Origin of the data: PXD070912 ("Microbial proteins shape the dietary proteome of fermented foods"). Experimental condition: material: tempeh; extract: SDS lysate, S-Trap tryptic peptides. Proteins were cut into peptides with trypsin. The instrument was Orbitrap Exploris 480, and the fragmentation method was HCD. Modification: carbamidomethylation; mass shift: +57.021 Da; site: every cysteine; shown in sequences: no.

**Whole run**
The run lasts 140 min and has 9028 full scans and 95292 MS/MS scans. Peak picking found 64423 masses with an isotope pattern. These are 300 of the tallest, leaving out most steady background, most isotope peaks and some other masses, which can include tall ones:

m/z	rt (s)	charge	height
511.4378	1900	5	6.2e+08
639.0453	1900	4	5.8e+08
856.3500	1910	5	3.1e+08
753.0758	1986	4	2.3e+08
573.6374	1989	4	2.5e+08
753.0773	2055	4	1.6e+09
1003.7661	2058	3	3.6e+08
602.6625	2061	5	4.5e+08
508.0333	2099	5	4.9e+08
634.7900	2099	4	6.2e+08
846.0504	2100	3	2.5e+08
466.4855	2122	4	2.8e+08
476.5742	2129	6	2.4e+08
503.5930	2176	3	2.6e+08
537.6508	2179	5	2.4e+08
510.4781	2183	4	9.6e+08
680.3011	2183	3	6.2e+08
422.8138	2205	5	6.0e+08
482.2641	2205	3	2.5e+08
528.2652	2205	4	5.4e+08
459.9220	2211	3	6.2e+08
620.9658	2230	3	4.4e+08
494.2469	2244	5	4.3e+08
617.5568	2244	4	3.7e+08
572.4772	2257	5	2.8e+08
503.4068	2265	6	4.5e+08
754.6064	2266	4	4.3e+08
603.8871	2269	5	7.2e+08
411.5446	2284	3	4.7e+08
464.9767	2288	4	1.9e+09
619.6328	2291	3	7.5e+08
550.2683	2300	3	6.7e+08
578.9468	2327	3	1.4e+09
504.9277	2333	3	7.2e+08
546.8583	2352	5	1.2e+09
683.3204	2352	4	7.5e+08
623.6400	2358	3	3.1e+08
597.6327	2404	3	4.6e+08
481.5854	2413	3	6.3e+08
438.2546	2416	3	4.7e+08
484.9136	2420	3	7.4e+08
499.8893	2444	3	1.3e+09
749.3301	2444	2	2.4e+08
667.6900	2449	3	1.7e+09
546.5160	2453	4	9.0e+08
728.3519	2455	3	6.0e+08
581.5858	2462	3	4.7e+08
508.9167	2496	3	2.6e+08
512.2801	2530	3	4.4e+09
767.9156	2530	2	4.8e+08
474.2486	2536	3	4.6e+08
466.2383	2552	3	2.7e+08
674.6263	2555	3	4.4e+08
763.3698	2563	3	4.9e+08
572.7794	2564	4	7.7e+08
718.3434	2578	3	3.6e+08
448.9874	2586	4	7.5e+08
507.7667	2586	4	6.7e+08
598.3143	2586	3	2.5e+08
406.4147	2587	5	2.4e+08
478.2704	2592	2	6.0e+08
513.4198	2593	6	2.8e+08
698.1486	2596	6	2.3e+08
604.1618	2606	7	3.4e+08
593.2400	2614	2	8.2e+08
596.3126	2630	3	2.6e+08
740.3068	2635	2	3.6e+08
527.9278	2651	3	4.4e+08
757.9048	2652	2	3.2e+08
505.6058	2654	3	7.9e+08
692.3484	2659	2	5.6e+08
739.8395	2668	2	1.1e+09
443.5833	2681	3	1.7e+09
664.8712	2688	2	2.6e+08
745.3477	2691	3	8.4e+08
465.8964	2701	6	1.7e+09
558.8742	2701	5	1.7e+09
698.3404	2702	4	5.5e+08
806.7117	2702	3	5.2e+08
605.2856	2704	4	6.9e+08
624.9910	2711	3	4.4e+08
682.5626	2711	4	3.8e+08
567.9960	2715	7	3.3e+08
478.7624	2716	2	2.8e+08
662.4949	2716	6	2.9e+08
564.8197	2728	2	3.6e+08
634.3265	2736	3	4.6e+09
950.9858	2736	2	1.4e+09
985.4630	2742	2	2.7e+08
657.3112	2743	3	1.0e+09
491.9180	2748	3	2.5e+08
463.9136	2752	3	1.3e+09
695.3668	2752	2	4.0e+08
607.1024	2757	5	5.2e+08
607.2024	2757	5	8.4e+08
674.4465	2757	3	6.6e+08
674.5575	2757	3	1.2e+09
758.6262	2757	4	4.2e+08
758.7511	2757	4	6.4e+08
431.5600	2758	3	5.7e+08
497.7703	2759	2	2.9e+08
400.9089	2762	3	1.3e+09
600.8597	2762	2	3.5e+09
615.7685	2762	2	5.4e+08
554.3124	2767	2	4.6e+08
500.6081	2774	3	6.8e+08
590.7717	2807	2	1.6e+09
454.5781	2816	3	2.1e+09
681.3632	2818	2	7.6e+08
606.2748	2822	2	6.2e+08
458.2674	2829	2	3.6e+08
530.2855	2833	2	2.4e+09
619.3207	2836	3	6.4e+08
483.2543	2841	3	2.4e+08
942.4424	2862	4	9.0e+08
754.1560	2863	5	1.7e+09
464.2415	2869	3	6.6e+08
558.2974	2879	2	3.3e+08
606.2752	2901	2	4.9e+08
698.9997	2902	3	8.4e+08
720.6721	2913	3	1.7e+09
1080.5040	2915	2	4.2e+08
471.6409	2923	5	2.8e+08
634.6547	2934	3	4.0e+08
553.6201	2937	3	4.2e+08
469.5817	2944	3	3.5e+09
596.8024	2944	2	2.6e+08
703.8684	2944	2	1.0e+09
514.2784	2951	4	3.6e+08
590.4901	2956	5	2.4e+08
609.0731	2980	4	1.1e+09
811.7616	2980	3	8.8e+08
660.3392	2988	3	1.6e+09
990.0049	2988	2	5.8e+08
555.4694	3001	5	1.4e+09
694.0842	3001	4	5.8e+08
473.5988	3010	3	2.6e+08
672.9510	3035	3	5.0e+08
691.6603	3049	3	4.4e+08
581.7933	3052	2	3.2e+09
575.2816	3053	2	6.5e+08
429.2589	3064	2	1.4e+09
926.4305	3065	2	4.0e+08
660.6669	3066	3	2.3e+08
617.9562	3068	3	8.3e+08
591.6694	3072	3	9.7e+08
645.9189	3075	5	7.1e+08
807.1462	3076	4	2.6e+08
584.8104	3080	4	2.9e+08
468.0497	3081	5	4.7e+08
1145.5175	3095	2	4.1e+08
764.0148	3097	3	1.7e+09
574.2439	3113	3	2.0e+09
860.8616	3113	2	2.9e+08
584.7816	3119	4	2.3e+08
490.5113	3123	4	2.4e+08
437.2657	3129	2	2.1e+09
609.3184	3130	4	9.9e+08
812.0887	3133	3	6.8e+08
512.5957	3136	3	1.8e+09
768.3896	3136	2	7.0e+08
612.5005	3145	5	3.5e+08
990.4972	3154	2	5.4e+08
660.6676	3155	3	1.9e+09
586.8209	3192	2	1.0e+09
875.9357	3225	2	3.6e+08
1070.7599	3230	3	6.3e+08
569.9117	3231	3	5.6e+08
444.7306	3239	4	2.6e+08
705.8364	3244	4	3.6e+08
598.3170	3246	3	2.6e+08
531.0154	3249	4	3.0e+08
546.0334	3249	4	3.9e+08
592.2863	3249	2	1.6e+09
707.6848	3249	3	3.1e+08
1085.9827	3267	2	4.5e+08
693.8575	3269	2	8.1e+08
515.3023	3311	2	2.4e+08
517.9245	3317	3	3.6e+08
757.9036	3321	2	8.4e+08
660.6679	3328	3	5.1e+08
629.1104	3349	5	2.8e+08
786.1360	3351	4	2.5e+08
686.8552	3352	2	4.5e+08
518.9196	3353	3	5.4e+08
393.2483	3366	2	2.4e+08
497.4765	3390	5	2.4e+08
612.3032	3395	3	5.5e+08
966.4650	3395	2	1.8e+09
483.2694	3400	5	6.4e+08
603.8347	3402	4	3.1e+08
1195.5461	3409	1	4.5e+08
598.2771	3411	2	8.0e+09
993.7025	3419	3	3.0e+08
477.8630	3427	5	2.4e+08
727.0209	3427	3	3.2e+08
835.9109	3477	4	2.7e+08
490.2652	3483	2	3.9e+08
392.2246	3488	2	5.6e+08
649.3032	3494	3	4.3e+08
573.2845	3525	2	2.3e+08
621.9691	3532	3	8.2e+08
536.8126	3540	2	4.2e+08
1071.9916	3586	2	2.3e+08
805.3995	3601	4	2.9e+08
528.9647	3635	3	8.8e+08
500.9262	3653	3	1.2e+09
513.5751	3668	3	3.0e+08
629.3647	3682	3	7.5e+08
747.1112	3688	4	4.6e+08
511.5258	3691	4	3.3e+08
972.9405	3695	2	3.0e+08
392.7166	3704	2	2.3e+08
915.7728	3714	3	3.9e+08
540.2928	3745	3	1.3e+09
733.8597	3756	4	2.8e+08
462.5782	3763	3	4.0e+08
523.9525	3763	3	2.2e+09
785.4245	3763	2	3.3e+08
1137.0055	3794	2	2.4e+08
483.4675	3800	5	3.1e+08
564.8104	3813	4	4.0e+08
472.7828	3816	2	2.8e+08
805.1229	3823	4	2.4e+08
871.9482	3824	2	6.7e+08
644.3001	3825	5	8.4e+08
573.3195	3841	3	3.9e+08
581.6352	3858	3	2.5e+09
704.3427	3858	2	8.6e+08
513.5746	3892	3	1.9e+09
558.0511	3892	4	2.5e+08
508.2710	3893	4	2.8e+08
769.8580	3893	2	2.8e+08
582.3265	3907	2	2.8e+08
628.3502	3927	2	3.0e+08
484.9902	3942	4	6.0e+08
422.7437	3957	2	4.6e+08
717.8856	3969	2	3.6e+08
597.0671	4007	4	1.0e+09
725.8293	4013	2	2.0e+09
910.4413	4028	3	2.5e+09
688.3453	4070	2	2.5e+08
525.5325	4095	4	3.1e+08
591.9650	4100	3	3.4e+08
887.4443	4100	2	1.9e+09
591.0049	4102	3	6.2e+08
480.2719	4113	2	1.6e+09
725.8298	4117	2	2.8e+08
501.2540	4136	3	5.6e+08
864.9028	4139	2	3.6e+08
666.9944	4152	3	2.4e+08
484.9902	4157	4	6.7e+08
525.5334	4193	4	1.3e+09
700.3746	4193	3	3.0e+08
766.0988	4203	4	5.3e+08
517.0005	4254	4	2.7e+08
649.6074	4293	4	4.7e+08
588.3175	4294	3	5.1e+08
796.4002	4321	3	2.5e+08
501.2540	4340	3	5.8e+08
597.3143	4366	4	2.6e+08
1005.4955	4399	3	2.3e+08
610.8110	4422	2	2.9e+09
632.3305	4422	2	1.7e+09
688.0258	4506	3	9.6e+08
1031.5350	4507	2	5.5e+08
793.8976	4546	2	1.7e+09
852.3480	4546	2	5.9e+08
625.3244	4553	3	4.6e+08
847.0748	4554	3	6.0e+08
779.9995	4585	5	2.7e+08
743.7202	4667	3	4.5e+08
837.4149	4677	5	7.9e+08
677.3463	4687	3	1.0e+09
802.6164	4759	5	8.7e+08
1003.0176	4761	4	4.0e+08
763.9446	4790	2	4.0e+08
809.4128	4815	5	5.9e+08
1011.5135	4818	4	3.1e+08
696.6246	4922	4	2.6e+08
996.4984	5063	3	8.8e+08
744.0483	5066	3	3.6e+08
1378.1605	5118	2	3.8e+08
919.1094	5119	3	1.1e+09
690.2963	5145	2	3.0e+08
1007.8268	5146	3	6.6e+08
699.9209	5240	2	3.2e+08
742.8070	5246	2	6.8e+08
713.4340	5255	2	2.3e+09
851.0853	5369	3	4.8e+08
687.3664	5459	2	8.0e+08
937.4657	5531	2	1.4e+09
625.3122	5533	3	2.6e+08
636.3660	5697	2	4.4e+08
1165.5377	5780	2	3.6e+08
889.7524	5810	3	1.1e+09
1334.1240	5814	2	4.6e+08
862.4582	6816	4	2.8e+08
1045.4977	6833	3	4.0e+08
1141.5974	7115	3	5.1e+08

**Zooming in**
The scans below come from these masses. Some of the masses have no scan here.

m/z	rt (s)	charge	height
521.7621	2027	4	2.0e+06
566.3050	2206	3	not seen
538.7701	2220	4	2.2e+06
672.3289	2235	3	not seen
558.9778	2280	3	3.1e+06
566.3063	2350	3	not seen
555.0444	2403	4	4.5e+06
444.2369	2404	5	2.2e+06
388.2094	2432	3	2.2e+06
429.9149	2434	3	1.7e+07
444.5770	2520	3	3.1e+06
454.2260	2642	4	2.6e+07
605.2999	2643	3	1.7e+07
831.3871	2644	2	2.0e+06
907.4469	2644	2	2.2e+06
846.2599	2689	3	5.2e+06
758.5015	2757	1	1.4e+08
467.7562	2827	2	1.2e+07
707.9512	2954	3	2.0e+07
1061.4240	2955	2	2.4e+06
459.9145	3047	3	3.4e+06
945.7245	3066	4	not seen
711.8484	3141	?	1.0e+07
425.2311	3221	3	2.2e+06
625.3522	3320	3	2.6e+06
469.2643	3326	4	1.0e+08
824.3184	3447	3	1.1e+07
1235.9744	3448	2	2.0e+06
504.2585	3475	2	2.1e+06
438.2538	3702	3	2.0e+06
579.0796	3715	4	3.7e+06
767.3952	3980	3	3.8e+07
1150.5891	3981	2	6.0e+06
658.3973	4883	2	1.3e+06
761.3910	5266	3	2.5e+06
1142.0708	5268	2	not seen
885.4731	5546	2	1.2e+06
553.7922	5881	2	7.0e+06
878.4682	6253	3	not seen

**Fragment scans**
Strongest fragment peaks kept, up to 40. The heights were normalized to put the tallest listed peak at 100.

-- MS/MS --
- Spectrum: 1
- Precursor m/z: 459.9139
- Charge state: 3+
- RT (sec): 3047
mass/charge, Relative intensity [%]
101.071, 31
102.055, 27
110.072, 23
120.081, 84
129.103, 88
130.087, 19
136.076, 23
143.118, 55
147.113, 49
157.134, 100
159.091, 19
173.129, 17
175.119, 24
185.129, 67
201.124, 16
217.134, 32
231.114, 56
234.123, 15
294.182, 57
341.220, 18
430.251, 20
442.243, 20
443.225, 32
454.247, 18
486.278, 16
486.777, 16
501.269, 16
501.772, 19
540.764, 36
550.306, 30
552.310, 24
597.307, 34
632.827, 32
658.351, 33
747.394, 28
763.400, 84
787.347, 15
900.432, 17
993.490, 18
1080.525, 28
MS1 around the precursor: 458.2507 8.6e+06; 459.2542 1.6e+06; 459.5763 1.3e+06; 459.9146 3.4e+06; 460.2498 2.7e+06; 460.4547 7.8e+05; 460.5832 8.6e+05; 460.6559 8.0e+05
Peaks accounted for: y1 (147.11) | y2 (294.18) | y6 (763.40) | y8 (993.49) | y9 (1080.53) | y9(2+) (540.76) | y10(2+) (597.31) | y11(2+) (632.83) | b2 (185.13) | y1-H2O (129.10) | y1-NH3 (130.09) | a2 (157.13) | int. LS-CO (173.13) | int. LS (201.12) | immonium E (102.06) | immonium F (120.08)
Shortlist:
1. IALSTEPEKDFK (secure)

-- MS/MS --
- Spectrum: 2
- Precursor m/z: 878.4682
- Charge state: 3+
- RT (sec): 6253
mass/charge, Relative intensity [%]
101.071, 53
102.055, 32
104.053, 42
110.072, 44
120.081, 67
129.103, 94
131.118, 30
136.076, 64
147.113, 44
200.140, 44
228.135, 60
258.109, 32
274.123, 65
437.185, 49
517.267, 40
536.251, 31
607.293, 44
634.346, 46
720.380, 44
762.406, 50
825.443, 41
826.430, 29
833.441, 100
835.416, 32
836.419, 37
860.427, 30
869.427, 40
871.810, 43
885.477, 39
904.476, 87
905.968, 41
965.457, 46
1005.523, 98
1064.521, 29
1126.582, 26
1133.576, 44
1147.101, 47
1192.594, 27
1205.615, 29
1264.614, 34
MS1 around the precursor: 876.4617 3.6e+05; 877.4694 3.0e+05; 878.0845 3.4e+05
Peaks accounted for: y1 (147.11) | y5 (517.27) | y8 (836.42) | y9 (965.46) | y10 (1064.52) | y11 (1192.59) | y21(2+) (1147.10) | b2 (228.14) | y1-H2O (129.10) | a1 (101.07) | a2 (200.14) | immonium E (102.06) | immonium H (110.07) | immonium F (120.08)
Shortlist:
1. QVLPEVQHLLNAVQVEATFPDGTK (probable)

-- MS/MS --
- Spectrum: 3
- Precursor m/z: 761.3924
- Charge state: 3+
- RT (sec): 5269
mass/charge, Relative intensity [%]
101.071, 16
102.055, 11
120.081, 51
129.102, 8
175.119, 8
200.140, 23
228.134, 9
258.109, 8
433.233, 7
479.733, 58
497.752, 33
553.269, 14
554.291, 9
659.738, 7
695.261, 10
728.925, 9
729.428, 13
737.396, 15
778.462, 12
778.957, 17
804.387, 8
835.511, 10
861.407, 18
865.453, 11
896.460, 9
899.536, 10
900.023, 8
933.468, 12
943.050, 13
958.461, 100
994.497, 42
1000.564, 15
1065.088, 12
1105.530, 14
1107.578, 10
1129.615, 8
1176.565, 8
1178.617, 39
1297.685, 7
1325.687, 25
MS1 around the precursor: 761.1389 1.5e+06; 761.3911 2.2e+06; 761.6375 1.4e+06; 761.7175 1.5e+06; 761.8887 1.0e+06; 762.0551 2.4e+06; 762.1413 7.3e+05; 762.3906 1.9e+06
Peaks accounted for: y1 (175.12) | y7 (804.39) | y8 (861.41) | y9 (958.46) | y9(2+) (479.73) | y10 (1105.53) | y10(2+) (553.27) | y11 (1176.57) | b6-NH3 (737.40) | b7-NH3 (865.45) | b7-NH3(2+) (433.23) | a1 (101.07) | int. QV-CO (200.14) | int. QV (228.13) | immonium E (102.06) | immonium F (120.08)
Shortlist:
1. QIERQVQE(-18.01)LAFPGSAQDVER (outside chance)

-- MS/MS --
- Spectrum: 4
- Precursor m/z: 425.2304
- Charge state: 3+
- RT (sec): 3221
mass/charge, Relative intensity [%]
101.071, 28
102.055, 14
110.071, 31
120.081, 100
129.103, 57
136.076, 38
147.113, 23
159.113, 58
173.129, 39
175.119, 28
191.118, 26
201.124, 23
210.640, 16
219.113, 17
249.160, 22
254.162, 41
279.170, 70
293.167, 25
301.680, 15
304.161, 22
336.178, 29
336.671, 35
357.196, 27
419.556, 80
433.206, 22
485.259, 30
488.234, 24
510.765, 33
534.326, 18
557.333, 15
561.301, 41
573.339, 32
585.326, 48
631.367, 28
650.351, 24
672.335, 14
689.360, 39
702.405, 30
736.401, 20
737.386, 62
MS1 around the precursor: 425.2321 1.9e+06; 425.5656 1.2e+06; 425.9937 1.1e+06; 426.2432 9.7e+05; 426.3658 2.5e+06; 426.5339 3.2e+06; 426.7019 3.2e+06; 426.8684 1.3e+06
Peaks accounted for: y1 (175.12) | y2 (304.16) | y3 (433.21) | y4 (561.30) | y5 (689.36) | y8(2+) (510.77) | b2 (254.16) | b5 (585.33) | b5(2+) (293.17) | b6(2+) (357.20) | y5-NH3 (672.34) | y5-H2O(2+) (336.18) | y5-NH3(2+) (336.67) | a5 (557.33) | precursor-NH3(3+) (419.56) | immonium Q (101.07) | immonium E (102.06) | immonium H (110.07)
Shortlist:
1. PRPPHQKEER (secure)

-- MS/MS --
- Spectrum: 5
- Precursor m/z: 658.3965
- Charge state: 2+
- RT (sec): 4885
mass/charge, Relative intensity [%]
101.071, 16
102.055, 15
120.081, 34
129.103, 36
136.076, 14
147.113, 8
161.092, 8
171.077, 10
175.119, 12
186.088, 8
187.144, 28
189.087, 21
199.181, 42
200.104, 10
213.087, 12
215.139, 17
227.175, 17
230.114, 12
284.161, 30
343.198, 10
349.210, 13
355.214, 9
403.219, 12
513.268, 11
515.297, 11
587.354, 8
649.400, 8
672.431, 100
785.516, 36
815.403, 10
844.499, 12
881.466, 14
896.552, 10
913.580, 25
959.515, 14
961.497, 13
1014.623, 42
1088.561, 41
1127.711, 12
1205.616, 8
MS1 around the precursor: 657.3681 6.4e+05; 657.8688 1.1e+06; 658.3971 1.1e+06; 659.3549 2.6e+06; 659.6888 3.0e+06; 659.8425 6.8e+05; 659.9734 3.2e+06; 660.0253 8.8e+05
Peaks accounted for: y1 (147.11) | y3 (349.21) | y6 (672.43) | y7 (785.52) | y8 (913.58) | y9 (1014.62) | y10 (1127.71) | b2 (189.09) | b4 (403.22) | y1-H2O (129.10) | y8-NH3 (896.55) | b2-H2O (171.08) | b3-H2O (284.16) | b5-H2O (513.27) | a2 (161.09) | precursor-H2O(2+) (649.40) | int. TL-CO (187.14) | int. LL-CO (199.18) | int. TL (215.14) | int. LL (227.18) | int. TQ (230.11) | int. LTQ (343.20) | immonium Q (101.07)
Shortlist:
1. STLTQIPLLTTK (secure)

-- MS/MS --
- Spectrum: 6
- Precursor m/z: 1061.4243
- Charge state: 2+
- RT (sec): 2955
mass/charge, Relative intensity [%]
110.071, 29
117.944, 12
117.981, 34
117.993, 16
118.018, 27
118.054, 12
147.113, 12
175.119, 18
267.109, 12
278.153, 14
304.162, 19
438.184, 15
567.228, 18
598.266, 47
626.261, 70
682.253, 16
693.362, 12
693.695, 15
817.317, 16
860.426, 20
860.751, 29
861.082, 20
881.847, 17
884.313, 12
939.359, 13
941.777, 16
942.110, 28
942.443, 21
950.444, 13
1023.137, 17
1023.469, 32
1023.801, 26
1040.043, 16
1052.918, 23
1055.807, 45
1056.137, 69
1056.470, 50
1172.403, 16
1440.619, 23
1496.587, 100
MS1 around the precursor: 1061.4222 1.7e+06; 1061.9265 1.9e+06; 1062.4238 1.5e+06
Peaks accounted for: y1 (147.11) | y2 (278.15) | y3 (438.18) | y4 (567.23) | y5 (682.25) | y7 (884.31) | y9 (1172.40) | y12 (1496.59) | y14(2+) (881.85) | y15(2+) (939.36) | b5 (626.26) | b8 (950.44) | a5 (598.27) | precursor-NH3(2+) (1052.92) | immonium H (110.07)
Shortlist:
1. MIDEHPNLCQSDDECMK (secure)

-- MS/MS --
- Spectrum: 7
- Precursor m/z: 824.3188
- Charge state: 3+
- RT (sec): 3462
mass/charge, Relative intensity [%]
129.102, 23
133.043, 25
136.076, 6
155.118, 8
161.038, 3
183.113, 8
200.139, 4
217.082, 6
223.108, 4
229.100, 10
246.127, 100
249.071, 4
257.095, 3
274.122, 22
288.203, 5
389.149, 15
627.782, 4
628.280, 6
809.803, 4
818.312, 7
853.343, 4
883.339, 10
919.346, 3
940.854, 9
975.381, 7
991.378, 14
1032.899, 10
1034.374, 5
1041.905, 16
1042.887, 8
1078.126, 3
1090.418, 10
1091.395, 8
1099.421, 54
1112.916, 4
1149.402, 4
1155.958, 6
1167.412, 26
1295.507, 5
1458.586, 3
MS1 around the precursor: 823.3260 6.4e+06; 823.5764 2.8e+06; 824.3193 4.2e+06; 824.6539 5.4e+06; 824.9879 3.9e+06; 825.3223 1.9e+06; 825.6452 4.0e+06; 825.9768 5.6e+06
Peaks accounted for: y2 (249.07) | y10 (1167.41) | y11 (1295.51) | y12 (1458.59) | y13(2+) (809.80) | y14(2+) (883.34) | y15(2+) (940.85) | y16(2+) (991.38) | y17(2+) (1041.91) | y18(2+) (1099.42) | y19(2+) (1155.96) | b2 (274.12) | b3 (389.15) | b7 (853.34) | y10-H2O (1149.40) | y17-H2O(2+) (1032.90) | y18-H2O(2+) (1090.42) | a1 (133.04) | a2 (246.13) | precursor-H2O(3+) (818.31) | int. DT (217.08) | immonium Y (136.08)
Shortlist:
1. CLDTTDFCYKPCKSSDEDDD (secure)

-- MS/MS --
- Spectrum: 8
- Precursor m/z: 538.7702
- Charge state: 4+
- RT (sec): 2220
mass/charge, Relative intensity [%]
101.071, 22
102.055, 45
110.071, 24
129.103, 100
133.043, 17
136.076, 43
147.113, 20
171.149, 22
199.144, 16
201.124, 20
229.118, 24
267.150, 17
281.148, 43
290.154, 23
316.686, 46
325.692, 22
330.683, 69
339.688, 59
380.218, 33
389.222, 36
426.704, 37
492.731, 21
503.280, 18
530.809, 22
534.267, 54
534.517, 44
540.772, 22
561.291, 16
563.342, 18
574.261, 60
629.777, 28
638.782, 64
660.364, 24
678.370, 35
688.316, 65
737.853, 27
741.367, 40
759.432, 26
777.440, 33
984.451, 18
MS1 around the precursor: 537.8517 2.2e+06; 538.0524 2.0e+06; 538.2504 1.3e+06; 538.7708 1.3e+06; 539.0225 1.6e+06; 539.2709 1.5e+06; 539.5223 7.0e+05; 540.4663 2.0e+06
Peaks accounted for: y1 (147.11) | y7 (741.37) | y9 (984.45) | y9(2+) (492.73) | y10(2+) (574.26) | y11(2+) (638.78) | y12(2+) (688.32) | y13(2+) (737.85) | b5(2+) (290.15) | b6 (678.37) | b6(2+) (339.69) | b7 (777.44) | b7(2+) (389.22) | b9(2+) (503.28) | y1-H2O (129.10) | y8-NH3(2+) (426.70) | y11-H2O(2+) (629.78) | b5-H2O (561.29) | b5-H2O(2+) (281.15) | b6-H2O (660.36) | b6-H2O(2+) (330.68) | b7-H2O (759.43) | b7-H2O(2+) (380.22) | a1 (102.06) | precursor-H2O(4+) (534.27) | precursor-NH3(4+) (534.52) | int. VV-CO (171.15) | int. VV (199.14) | int. VE-CO (201.12) | int. VE (229.12) | immonium Q (101.07) | immonium H (110.07) | immonium Y (136.08)
Shortlist:
1. EGHRVVVVEYDQGGHQNTK (probable)

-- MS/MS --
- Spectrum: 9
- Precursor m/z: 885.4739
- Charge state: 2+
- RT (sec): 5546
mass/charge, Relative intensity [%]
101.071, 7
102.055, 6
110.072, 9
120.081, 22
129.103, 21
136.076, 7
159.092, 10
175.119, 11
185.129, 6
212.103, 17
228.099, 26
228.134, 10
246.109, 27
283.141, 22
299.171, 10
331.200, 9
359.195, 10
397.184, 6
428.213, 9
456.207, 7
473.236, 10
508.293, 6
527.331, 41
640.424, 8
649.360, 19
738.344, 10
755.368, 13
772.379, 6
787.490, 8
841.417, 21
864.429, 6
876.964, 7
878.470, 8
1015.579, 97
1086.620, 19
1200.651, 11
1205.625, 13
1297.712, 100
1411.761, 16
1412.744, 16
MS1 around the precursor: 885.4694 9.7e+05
Peaks accounted for: y1 (175.12) | y5 (527.33) | y7 (787.49) | y9 (1015.58) | y9(2+) (508.29) | y10 (1086.62) | y11 (1200.65) | y12 (1297.71) | y12(2+) (649.36) | y13 (1411.76) | b3 (246.11) | b4 (359.20) | b5 (473.24) | b8 (755.37) | b3-H2O (228.10) | b5-NH3 (456.21) | b8-NH3 (738.34) | a4 (331.20) | precursor-NH3(2+) (876.96) | int. AL (185.13) | int. NP (212.10) | int. LN (228.13) | int. PNA (283.14) | int. ALN (299.17) | int. NPNA (397.18) | immonium F (120.08)
Shortlist:
1. SSALNPNAPMFIPAALR (secure)

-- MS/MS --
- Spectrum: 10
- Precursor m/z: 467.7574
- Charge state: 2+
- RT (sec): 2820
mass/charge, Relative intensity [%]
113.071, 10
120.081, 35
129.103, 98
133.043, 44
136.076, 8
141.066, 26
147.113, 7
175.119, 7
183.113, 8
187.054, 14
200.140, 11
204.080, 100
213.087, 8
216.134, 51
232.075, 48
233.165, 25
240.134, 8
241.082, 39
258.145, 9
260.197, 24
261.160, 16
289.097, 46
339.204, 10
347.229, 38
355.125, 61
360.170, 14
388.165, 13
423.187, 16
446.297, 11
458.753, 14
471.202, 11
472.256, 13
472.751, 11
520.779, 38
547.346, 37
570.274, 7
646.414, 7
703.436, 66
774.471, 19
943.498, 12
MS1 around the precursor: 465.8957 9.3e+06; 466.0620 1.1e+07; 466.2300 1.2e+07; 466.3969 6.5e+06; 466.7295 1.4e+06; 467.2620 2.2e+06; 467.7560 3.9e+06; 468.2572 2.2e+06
Peaks accounted for: y2 (260.20) | y3 (347.23) | y4 (446.30) | y5 (547.35) | y6 (646.41) | y7 (703.44) | y8 (774.47) | b2 (232.08) | b3 (289.10) | b4 (388.17) | b5-H2O (471.20) | b6-H2O (570.27) | a1 (133.04) | a2 (204.08) | a4 (360.17) | precursor-H2O(2+) (458.75) | int. SK (216.13) | int. GVT-H2O (240.13) | int. GVT (258.15)
Shortlist:
1. CAGVTVSKL (secure)

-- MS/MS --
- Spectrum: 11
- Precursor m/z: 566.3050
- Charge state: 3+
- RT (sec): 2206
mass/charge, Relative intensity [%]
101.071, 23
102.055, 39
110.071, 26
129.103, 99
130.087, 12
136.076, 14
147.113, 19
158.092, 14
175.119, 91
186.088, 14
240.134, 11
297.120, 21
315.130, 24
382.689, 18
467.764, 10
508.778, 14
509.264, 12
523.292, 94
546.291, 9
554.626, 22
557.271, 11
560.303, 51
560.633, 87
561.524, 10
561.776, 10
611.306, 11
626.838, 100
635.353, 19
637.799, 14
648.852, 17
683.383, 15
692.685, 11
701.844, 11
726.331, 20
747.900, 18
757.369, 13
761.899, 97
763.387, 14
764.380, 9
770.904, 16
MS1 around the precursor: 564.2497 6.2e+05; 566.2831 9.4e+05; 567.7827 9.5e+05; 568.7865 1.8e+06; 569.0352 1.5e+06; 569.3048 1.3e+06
Peaks accounted for: y1 (175.12) | y6 (763.39) | y8(2+) (508.78) | y10(2+) (635.35) | y13(3+) (523.29) | b3 (315.13) | b8(2+) (467.76) | b11(2+) (648.85) | b13(2+) (761.90) | y1-NH3 (158.09) | y10-NH3(2+) (626.84) | y11-NH3(2+) (683.38) | b3-H2O (297.12) | a1 (102.06) | precursor-H2O(3+) (560.30) | precursor-NH3(3+) (560.63) | int. GQ (186.09) | immonium Q (101.07) | immonium H (110.07)
Shortlist:
1. EGQIPRPRPQHPER (favoured)

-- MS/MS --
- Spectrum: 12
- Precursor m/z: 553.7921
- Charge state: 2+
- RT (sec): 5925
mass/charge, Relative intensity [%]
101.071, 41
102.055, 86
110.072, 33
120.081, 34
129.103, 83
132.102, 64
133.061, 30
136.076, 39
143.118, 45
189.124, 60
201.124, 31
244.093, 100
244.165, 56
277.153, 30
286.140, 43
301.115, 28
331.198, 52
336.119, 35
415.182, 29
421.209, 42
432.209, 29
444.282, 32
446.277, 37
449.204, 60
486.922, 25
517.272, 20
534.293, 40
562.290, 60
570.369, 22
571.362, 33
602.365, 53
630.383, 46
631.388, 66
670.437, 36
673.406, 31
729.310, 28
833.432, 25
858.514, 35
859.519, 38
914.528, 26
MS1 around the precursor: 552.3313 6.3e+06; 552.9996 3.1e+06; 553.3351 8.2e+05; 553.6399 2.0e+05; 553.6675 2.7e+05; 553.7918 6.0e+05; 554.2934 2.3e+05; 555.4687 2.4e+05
Peaks accounted for: y1 (132.10) | y2 (189.12) | y4 (432.21) | b3 (286.14) | b4 (449.20) | b5 (562.29) | y4-NH3 (415.18) | a2 (143.12) | a4 (421.21) | a5 (534.29) | int. DQG (301.12) | int. GDY (336.12) | immonium Q (101.07) | immonium Y (136.08)
Shortlist:
1. LGDYLIDQGL (secure)

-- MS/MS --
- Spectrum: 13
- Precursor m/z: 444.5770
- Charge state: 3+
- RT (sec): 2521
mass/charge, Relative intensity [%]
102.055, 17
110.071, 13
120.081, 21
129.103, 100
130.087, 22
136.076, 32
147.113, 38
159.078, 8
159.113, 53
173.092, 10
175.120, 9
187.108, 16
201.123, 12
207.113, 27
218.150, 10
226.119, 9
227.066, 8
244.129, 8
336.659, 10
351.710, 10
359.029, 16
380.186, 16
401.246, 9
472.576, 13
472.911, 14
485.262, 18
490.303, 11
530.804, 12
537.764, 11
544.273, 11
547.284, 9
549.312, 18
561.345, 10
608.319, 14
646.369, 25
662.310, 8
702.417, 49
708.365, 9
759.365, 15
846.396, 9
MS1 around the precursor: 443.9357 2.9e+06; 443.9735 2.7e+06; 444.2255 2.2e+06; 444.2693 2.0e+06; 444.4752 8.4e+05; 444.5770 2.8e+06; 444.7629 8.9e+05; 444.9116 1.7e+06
Peaks accounted for: y1 (147.11) | y4 (490.30) | y5 (561.35) | y9(2+) (485.26) | y10(2+) (549.31) | b6(2+) (336.66) | y1-H2O (129.10) | y1-NH3 (130.09) | a2 (207.11) | immonium H (110.07) | immonium F (120.08) | immonium Y (136.08)
Shortlist:
1. AYKDGHVAPFVK (secure)

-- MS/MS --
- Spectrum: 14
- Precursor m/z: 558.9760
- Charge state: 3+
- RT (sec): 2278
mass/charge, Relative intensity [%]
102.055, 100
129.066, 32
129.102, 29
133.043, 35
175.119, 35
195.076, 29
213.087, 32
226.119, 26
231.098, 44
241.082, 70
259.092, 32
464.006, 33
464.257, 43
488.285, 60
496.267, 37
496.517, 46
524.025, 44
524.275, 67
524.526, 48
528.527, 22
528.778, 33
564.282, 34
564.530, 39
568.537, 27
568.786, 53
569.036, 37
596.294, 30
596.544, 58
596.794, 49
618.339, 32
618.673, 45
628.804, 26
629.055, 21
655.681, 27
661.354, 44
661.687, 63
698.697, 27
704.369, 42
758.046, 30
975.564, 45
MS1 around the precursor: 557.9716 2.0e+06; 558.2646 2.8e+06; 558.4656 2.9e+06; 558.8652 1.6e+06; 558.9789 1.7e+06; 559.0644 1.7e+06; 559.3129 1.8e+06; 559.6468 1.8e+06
Peaks accounted for: y10 (975.56) | y10(2+) (488.29) | y1-H2O (129.10) | b3-H2O (226.12)
Shortlist:
1. ATAAAAATAPPSAPPPGKK (uncertain)

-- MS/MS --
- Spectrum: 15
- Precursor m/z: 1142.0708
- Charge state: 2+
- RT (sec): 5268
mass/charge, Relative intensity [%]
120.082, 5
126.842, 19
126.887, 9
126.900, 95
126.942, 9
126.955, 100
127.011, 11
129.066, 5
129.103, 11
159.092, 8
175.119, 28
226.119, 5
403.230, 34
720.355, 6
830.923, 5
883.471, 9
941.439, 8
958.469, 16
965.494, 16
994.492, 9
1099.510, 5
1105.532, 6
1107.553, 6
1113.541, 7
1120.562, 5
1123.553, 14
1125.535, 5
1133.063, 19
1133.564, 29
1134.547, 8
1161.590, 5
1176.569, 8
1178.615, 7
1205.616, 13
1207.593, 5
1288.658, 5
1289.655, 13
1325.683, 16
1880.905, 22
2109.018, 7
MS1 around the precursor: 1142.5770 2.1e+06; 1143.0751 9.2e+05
Peaks accounted for: y1 (175.12) | y3 (403.23) | y9 (958.47) | y10 (1105.53) | y11 (1176.57) | y12 (1289.66) | y17(2+) (965.49) | b8 (994.49) | b10 (1178.62) | b11 (1325.68) | b17 (1880.91) | b19 (2109.02) | y9-NH3 (941.44) | b6-NH3 (720.36) | b10-NH3 (1161.59) | precursor-H2O(2+) (1133.06) | precursor-NH3(2+) (1133.56) | immonium F (120.08)
Shortlist:
1. (-17.03)-QIERQVQELAFPGSAQDVER (probable)

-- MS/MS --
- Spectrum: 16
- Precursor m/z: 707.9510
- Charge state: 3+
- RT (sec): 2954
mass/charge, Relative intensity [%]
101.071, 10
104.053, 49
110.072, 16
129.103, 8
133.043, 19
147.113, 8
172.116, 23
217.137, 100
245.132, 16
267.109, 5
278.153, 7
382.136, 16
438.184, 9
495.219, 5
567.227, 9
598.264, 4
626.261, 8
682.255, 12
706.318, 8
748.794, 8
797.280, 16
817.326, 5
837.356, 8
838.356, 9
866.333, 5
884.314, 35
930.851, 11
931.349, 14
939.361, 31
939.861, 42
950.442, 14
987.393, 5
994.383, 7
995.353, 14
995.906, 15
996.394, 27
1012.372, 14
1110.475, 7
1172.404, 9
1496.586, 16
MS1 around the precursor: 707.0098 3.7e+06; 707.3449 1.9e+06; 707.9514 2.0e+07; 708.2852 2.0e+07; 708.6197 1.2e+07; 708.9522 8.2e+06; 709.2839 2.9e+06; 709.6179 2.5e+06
The same neutral mass as scan 6, in a different charge state and at about the same time. The peaks in common include that scan's y2, y3, y4, y5, y7, y9, y12 and y15(2+).
Peaks accounted for: y1 (147.11) | y2 (278.15) | y3 (438.18) | y4 (567.23) | y5 (682.26) | y6 (797.28) | y7 (884.31) | y8 (1012.37) | y9 (1172.40) | y12 (1496.59) | y12(2+) (748.79) | y13(2+) (817.33) | y15(2+) (939.36) | y16(2+) (995.91) | b2 (245.13) | b5 (626.26) | b7 (837.36) | b8 (950.44) | b9 (1110.48) | y1-H2O (129.10) | y8-NH3 (995.35) | y15-NH3(2+) (930.85) | y16-NH3(2+) (987.39) | a2 (217.14) | a5 (598.26) | int. EH (267.11) | int. DEH (382.14) | int. IDEH (495.22) | immonium Q (101.07) | immonium M (104.05) | immonium H (110.07) | immonium C(cam) (133.04) | y15-NH3(2+) isotope (931.35) | y15(2+) isotope (939.86)
Shortlist:
1. MIDEHPNLCQSDDECMK (secure)

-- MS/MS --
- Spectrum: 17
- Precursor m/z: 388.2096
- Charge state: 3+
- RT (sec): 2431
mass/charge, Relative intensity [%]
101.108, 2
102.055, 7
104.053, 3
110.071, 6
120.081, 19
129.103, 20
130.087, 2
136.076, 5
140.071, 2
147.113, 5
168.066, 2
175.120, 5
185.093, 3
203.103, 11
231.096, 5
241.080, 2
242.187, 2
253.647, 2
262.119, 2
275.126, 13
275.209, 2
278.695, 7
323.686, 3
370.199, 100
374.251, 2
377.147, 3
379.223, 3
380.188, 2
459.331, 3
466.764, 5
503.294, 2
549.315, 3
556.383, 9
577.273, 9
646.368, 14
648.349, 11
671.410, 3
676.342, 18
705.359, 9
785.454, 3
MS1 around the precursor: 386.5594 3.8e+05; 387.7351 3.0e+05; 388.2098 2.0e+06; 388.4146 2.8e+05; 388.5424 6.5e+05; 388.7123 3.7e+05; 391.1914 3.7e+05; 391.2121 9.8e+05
Peaks accounted for: y1 (147.11) | y2 (275.21) | y4 (459.33) | y5 (556.38) | y5(2+) (278.70) | y6 (671.41) | y7 (785.45) | y8(2+) (466.76) | b2 (231.10) | y1-H2O (129.10) | y1-NH3 (130.09) | a2 (203.10) | int. FND (377.15) | immonium K (101.11) | immonium E (102.06) | immonium F (120.08)
Shortlist:
1. TEFNDPALKK (secure)

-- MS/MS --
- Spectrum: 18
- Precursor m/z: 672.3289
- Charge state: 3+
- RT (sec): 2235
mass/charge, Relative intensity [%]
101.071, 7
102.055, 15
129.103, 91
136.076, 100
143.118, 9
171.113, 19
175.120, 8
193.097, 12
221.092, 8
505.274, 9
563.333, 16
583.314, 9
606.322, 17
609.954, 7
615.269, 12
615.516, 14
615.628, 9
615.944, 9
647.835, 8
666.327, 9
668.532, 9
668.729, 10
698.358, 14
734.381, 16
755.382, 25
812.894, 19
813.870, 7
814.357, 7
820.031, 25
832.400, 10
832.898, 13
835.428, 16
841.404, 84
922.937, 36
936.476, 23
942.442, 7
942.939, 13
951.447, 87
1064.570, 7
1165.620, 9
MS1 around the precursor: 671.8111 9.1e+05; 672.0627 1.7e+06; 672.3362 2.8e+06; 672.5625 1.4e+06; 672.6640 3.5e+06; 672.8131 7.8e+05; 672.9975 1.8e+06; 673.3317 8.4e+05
Peaks accounted for: y1 (175.12) | y4 (505.27) | y5 (606.32) | y6 (734.38) | y7 (835.43) | y8 (936.48) | y9 (1064.57) | y10 (1165.62) | y10(2+) (583.31) | y11(2+) (647.84) | y12(2+) (698.36) | y13(2+) (755.38) | y14(2+) (812.89) | y15(2+) (841.40) | y16(2+) (922.94) | y16(3+) (615.63) | y17(2+) (951.45) | b2 (171.11) | y15-H2O(2+) (832.40) | y15-NH3(2+) (832.90) | y17-H2O(2+) (942.44) | y17-NH3(2+) (942.94) | a2 (143.12) | precursor-H2O(3+) (666.33) | int. GY-CO (193.10) | int. GY (221.09) | immonium Q (101.07) | immonium E (102.06) | immonium Y (136.08)
Shortlist:
1. LGYGDNTETKTTQTTQTR (secure)

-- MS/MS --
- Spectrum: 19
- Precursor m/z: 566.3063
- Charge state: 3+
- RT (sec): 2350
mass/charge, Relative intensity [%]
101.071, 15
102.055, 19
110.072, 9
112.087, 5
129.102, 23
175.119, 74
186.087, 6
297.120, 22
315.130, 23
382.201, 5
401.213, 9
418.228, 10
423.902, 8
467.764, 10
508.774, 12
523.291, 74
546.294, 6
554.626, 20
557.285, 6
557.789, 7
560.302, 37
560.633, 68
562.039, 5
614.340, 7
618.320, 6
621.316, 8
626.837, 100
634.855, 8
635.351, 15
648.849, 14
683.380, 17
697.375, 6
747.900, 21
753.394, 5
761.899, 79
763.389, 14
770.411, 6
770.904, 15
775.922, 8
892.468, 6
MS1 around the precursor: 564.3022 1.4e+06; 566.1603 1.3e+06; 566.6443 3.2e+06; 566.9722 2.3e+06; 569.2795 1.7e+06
Peaks accounted for: y1 (175.12) | y3 (401.21) | y6 (763.39) | y6(2+) (382.20) | y8(2+) (508.77) | y10(2+) (635.35) | y13(3+) (523.29) | b3 (315.13) | b8(2+) (467.76) | b11(2+) (648.85) | b12(2+) (697.38) | b13(2+) (761.90) | y10-NH3(2+) (626.84) | y11-NH3(2+) (683.38) | y13-NH3(2+) (775.92) | b3-H2O (297.12) | b13-NH3(2+) (753.39) | a1 (102.06) | precursor-H2O(3+) (560.30) | precursor-NH3(3+) (560.63) | int. GQ (186.09) | immonium Q (101.07) | immonium H (110.07) | immonium R-NH3 (112.09)
Shortlist:
1. EGQIPRPRPQHPER (secure)

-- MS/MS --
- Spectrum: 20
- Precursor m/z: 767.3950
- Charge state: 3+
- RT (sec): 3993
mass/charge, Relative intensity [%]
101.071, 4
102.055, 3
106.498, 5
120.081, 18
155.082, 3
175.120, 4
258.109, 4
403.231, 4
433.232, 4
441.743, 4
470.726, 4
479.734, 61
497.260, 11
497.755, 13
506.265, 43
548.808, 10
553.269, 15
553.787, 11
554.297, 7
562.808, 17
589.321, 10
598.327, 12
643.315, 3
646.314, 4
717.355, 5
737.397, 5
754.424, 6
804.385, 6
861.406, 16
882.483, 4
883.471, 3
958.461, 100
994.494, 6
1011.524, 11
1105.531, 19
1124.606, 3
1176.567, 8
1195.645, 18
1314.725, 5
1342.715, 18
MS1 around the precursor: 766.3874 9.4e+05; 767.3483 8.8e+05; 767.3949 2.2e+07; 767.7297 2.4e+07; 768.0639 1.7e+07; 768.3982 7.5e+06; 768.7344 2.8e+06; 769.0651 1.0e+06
Against scan 15, this peptide measures about 17.04 Da heavier. The peaks in common include that scan's y1, y3, y9, y10 and y11. Moved by the same mass: that scan's b8 to 1011.52, b10 to 1195.65, b11 to 1342.72.
Peaks accounted for: y1 (175.12) | y3 (403.23) | y5 (646.31) | y6 (717.36) | y7 (804.39) | y8 (861.41) | y9 (958.46) | y9(2+) (479.73) | y10 (1105.53) | y10(2+) (553.27) | y11 (1176.57) | b6 (754.42) | b7 (882.48) | b7(2+) (441.74) | b8 (1011.52) | b8(2+) (506.27) | b9 (1124.61) | b9(2+) (562.81) | b10 (1195.65) | b10(2+) (598.33) | b11 (1342.72) | y9-H2O(2+) (470.73) | b6-NH3 (737.40) | b7-NH3(2+) (433.23) | b8-NH3 (994.49) | b8-H2O(2+) (497.26) | b8-NH3(2+) (497.76) | b9-NH3(2+) (554.30) | b10-H2O(2+) (589.32) | a1 (101.07) | a11 (1314.73) | int. PG (155.08) | int. QE (258.11) | immonium E (102.06) | immonium F (120.08)
Shortlist:
1. QIERQVQELAFPGSAQDVER (secure)

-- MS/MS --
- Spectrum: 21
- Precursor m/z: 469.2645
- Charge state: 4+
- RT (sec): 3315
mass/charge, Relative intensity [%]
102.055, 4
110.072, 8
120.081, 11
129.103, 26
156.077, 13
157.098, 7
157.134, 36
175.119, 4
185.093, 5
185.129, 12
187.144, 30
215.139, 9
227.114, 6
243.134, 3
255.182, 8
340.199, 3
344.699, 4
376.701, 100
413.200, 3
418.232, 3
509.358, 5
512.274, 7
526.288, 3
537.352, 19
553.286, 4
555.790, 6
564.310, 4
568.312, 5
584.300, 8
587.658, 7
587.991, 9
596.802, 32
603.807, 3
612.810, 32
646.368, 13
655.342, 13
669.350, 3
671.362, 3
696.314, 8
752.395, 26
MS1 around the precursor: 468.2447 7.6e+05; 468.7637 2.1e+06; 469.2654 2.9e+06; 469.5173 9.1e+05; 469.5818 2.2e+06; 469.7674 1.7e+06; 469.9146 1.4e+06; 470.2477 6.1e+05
Peaks accounted for: y1 (175.12) | y5(2+) (344.70) | y6(2+) (418.23) | y8(2+) (512.27) | y9(2+) (555.79) | y10(2+) (584.30) | y11(2+) (612.81) | y12(2+) (669.35) | y16(3+) (587.66) | b2 (185.13) | b5 (537.35) | y5-NH3 (671.36) | y11-H2O(2+) (603.81) | a2 (157.13) | a5 (509.36) | immonium F (120.08) | y16(3+) isotope (587.99)
Shortlist:
1. LARPVLGGSSTFPYPRR (secure)

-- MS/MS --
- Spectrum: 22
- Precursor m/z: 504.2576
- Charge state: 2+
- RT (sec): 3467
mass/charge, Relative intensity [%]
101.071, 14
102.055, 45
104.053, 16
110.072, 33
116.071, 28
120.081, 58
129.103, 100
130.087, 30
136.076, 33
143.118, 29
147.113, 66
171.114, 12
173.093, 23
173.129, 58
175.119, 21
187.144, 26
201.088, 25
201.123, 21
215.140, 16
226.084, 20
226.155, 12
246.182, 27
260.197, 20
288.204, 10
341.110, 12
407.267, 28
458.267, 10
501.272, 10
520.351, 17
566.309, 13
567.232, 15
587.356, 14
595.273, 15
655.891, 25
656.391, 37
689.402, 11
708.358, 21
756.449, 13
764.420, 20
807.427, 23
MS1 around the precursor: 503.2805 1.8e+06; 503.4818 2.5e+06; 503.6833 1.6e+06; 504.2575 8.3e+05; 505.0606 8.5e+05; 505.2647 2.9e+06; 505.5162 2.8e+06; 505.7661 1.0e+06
Peaks accounted for: y1 (147.11) | y2 (260.20) | y3 (407.27) | y4 (520.35) | y6 (764.42) | y1-H2O (129.10) | y1-NH3 (130.09) | b2-H2O (226.08) | b3-H2O (341.11) | a1 (102.06) | immonium F (120.08)
Shortlist:
1. ENDEIFIK (probable)

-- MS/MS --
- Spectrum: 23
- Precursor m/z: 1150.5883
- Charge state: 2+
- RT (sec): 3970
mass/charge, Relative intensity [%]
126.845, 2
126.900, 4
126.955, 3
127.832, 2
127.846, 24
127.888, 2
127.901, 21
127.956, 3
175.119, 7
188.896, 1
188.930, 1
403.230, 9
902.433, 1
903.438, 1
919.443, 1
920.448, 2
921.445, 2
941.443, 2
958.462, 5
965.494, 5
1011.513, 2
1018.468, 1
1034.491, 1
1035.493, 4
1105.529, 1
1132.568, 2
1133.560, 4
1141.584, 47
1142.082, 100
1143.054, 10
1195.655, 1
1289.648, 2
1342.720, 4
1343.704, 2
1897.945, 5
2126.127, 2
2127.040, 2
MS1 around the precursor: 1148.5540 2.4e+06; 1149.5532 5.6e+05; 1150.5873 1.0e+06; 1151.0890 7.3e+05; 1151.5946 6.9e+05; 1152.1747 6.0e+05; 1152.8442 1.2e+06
The same neutral mass as scan 20, in a different charge state and at about the same time. Recurring here: scan 20's b8, b10, b11, y1, y3, y9 and y10.
Peaks accounted for: y1 (175.12) | y3 (403.23) | y9 (958.46) | y10 (1105.53) | y12 (1289.65) | y17(2+) (965.49) | b8 (1011.51) | b10 (1195.66) | b11 (1342.72) | b17 (1897.95) | y9-NH3 (941.44) | precursor-H2O(2+) (1141.58) | precursor-NH3(2+) (1142.08)
Shortlist:
1. QIERQVQELAFPGSAQDVER (probable)

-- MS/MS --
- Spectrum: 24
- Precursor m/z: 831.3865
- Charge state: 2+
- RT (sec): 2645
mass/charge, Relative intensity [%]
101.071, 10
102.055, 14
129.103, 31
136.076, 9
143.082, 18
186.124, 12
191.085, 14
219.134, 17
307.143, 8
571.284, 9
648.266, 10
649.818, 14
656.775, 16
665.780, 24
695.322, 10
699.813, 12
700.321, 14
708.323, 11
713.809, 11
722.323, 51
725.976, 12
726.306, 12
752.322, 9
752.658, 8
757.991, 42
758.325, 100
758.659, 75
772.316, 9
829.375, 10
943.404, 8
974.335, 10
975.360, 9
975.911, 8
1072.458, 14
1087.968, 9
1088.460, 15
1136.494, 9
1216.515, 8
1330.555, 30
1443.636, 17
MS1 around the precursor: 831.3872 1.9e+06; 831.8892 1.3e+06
Peaks accounted for: y2 (219.13) | b2 (186.12) | b5 (571.28) | b6 (700.32) | b7 (829.38) | b9 (1072.46) | b11 (1216.52) | b12 (1330.56) | b12(2+) (665.78) | b13 (1443.64) | b13(2+) (722.32) | b12-H2O(2+) (656.78) | b13-NH3(2+) (713.81) | immonium Q (101.07) | immonium E (102.06)
Shortlist:
1. GKQQEEENEGSNILS (secure)

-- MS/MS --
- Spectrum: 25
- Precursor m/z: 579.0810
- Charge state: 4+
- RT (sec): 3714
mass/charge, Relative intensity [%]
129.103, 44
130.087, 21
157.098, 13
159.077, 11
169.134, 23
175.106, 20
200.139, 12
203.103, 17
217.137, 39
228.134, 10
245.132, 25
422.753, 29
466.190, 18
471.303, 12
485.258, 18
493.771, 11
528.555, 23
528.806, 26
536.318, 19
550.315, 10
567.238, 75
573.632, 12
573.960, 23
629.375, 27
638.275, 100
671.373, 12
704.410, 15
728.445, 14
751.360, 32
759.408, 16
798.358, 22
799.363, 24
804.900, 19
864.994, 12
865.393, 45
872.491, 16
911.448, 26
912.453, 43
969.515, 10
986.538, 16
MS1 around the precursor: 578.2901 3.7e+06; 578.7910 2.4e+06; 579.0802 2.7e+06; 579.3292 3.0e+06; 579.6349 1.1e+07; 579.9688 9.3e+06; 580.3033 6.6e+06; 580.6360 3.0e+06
Peaks accounted for: y4 (471.30) | y6 (629.38) | y7 (728.45) | y16(2+) (864.99) | y20(3+) (704.41) | y20(4+) (528.56) | b2 (203.10) | a2 (175.11) | y20(4+) isotope (528.81)
Shortlist:
1. TTPSVVAFNQKGELLVGTPAKR (uncertain)
Likely interfering peptide: KMEKELINLATMCR (3+), giving y3 (466.19) | y4 (567.24) | y5 (638.28) | y6 (751.36) | b6 (759.41) | b7 (872.49) | b8 (986.54)

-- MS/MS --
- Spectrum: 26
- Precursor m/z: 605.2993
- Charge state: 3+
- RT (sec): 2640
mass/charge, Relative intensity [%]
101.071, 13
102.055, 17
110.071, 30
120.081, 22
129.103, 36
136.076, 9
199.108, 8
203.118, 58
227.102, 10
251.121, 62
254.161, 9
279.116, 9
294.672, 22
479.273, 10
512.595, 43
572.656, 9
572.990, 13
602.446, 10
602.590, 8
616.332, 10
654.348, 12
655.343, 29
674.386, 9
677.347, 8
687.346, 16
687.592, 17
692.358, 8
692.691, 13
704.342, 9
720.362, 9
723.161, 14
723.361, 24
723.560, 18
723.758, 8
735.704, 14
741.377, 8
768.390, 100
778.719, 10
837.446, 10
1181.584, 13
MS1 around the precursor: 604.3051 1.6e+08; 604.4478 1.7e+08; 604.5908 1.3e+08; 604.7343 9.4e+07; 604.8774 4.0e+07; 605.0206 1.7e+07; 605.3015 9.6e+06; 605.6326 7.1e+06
Peaks accounted for: y5 (674.39) | y6 (837.45) | y10 (1181.58) | y11(2+) (655.34) | y13(2+) (768.39) | y13(3+) (512.60) | b2 (279.12) | y1-H2O (129.10) | a2 (251.12) | immonium E (102.06) | immonium F (120.08) | immonium Y (136.08)
Shortlist:
1. FMPEKGSAEYEELRK (probable)

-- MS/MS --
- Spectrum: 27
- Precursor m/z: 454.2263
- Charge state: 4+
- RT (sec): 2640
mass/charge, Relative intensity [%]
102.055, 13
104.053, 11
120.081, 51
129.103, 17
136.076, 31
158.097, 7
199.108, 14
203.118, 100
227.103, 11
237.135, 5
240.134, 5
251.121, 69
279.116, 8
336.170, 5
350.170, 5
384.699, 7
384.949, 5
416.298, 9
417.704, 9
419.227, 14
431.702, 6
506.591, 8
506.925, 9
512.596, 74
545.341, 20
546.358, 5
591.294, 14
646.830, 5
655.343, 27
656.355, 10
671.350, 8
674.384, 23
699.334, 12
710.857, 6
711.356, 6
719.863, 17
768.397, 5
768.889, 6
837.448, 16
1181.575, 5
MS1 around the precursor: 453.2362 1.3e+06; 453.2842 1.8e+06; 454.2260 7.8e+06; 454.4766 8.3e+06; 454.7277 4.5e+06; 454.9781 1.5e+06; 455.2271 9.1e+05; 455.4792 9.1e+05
The same neutral mass as scan 26, at another charge and at about the same time. Recurring here: scan 26's b2, y5, y6, y10, y11(2+), y13(2+) and y13(3+).
Peaks accounted for: y3 (416.30) | y4 (545.34) | y5 (674.38) | y6 (837.45) | y6(2+) (419.23) | y10 (1181.58) | y10(2+) (591.29) | y11(2+) (655.34) | y12(2+) (719.86) | y13(2+) (768.40) | y13(3+) (512.60) | y13(4+) (384.70) | b2 (279.12) | y1-H2O (129.10) | y11-NH3(2+) (646.83) | y12-H2O(2+) (710.86) | y12-NH3(2+) (711.36) | a2 (251.12) | int. PE-CO (199.11) | int. PE (227.10) | immonium E (102.06) | immonium M (104.05) | immonium F (120.08) | immonium Y (136.08) | y13(4+) isotope (384.95)
Shortlist:
1. FMPEKGSAEYEELRK (secure)

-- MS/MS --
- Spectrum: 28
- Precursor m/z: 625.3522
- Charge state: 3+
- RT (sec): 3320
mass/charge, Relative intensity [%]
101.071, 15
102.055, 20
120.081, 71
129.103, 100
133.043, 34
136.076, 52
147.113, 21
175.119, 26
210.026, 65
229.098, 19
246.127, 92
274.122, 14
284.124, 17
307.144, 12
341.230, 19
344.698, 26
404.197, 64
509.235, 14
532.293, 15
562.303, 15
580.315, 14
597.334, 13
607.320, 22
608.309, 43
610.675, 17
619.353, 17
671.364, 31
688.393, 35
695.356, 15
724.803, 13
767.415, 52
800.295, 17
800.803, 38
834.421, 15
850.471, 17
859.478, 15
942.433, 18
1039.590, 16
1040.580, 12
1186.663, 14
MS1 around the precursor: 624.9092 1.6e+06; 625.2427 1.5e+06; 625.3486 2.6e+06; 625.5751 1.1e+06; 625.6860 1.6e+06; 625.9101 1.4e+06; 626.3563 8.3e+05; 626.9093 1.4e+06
Peaks accounted for: y1 (175.12) | y5 (688.39) | y5(2+) (344.70) | y14(2+) (767.42) | b3 (341.23) | b11 (1039.59) | b12 (1186.66) | b16(2+) (850.47) | y5-NH3 (671.36) | precursor-H2O(3+) (619.35) | immonium F (120.08) | immonium Y (136.08)
Shortlist:
1. LARPVLGGSSTFPYPRR (probable)

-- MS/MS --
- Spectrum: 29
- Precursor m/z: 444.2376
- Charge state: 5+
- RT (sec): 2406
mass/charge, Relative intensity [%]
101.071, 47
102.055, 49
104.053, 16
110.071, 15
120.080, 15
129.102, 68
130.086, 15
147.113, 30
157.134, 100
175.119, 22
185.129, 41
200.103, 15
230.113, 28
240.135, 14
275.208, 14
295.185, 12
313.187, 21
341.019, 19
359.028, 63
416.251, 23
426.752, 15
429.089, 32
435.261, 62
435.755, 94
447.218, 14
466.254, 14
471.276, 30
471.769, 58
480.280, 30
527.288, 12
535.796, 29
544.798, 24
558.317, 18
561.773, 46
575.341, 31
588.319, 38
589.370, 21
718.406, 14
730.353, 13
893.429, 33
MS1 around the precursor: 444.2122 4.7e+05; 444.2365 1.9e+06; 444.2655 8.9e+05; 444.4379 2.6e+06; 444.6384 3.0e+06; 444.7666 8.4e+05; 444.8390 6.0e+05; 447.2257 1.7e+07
Peaks accounted for: y1 (147.11) | y2 (275.21) | y5 (589.37) | y5(2+) (295.19) | y6 (718.41) | y7(2+) (416.25) | y8(2+) (480.28) | y9(2+) (544.80) | y10(2+) (588.32) | b2 (185.13) | b3 (313.19) | y1-H2O (129.10) | y1-NH3 (130.09) | y8-H2O(2+) (471.28) | y8-NH3(2+) (471.77) | y9-H2O(2+) (535.80) | a2 (157.13) | immonium Q (101.07) | immonium E (102.06) | immonium M (104.05)
Shortlist:
1. ALQKIMDNQSEQLEGKEKK (secure)

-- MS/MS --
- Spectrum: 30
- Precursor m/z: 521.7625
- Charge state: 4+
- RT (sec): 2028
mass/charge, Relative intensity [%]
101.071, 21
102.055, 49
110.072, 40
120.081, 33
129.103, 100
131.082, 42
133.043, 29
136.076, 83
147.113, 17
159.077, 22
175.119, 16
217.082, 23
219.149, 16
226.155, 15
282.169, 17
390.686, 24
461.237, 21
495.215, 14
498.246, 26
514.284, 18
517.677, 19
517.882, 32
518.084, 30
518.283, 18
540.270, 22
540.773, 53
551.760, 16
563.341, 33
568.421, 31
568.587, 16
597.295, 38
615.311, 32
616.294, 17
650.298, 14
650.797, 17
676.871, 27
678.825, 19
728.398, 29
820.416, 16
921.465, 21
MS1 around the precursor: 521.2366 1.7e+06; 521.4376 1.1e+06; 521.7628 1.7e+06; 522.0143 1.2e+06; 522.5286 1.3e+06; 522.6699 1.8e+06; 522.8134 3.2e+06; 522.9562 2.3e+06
Peaks accounted for: y1 (147.11) | y8 (820.42) | y9 (921.47) | y11(2+) (540.27) | y12(2+) (597.30) | y13(2+) (678.83) | b2 (159.08) | b5 (461.24) | b7 (615.31) | b8 (728.40) | y1-H2O (129.10) | a2 (131.08) | immonium Y (136.08)
Shortlist:
1. SASKSPGIYNSATADNKTGSK (probable)

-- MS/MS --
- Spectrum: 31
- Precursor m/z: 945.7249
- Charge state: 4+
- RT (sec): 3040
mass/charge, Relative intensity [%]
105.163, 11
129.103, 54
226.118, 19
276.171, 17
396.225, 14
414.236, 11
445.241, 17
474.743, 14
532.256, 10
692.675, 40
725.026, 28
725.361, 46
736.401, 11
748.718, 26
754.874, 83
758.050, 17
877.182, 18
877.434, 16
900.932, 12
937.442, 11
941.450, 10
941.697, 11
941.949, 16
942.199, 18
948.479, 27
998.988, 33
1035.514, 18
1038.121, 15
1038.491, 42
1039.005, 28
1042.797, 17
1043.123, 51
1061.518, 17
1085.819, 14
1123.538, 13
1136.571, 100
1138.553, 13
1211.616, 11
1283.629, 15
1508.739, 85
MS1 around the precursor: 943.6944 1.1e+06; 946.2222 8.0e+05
Peaks accounted for: y4 (445.24) | y6 (736.40) | y8 (948.48) | y8(2+) (474.74) | y9 (1035.51) | y11 (1283.63) | y13 (1508.74) | y13(2+) (754.87) | y28(3+) (1061.52) | b2 (276.17) | b10 (1211.62) | b18(3+) (692.68) | b19(3+) (725.03) | b20(3+) (758.05) | y1-H2O (129.10) | int. PQ (226.12) | b19(3+) isotope (725.36)
Shortlist:
1. KFPPQQQQTQPGKEHAMNPVPQFTSPDYKPSNK (probable)

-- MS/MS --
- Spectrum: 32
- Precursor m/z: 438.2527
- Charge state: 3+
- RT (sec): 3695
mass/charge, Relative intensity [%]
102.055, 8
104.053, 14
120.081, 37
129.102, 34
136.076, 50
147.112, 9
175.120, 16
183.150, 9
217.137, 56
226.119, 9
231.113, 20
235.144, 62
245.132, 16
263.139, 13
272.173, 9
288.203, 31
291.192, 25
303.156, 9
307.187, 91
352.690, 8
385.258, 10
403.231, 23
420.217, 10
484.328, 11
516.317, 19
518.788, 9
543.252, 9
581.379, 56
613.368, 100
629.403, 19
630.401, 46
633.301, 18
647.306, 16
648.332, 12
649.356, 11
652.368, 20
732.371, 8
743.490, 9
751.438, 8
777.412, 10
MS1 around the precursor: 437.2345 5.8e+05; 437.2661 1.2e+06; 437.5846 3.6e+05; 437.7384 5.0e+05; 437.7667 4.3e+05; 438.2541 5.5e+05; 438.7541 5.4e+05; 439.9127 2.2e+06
Peaks accounted for: y1 (175.12) | y2 (272.17) | y3 (385.26) | y4 (484.33) | y5 (581.38) | y5(2+) (291.19) | b6 (633.30) | b7 (732.37) | immonium F (120.08)
Shortlist:
1. ADGNKFVPVIPR (secure)

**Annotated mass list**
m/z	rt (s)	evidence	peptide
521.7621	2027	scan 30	SASKSPGIYNSATADNKTGSK
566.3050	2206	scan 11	EGQIPRPRPQHPER (uncertain)
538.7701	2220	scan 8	EGHRVVVVEYDQGGHQNTK
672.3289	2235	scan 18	LGYGDNTETKTTQTTQTR
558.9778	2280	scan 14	ATAAAAATAPPSAPPPGKK (uncertain)
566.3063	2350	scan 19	EGQIPRPRPQHPER
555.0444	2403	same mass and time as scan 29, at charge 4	ALQKIMDNQSEQLEGKEKK
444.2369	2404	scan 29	ALQKIMDNQSEQLEGKEKK
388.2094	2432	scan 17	TEFNDPALKK
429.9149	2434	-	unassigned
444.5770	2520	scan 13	AYKDGHVAPFVK
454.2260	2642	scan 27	FMPEKGSAEYEELRK
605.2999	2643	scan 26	FMPEKGSAEYEELRK
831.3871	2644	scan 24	GKQQEEENEGSNILS
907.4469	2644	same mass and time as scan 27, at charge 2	FMPEKGSAEYEELRK
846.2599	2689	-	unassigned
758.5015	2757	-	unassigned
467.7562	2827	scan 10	CAGVTVSKL
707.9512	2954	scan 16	MIDEHPNLCQSDDECMK
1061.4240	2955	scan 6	MIDEHPNLCQSDDECMK
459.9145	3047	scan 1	IALSTEPEKDFK
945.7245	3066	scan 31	KFPPQQQQTQPGKEHAMNPVPQFTSPDYKPSNK
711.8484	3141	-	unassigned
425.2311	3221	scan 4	PRPPHQKEER
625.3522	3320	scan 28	LARPVLGGSSTFPYPRR
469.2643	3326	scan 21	LARPVLGGSSTFPYPRR
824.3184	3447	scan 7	CLDTTDFCYKPCKSSDEDDD
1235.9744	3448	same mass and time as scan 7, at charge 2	CLDTTDFCYKPCKSSDEDDD
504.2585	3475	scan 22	ENDEIFIK
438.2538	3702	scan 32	ADGNKFVPVIPR
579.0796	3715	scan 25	TTPSVVAFNQKGELLVGTPAKR (uncertain)
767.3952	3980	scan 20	QIERQVQELAFPGSAQDVER
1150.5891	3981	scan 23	QIERQVQELAFPGSAQDVER
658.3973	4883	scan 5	STLTQIPLLTTK
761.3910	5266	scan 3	QIERQVQE(-18.01)LAFPGSAQDVER (only a guess)
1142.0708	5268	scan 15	(-17.03)-QIERQVQELAFPGSAQDVER
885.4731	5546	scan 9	SSALNPNAPMFIPAALR
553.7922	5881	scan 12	LGDYLIDQGL
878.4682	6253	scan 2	QVLPEVQHLLNAVQVEATFPDGTK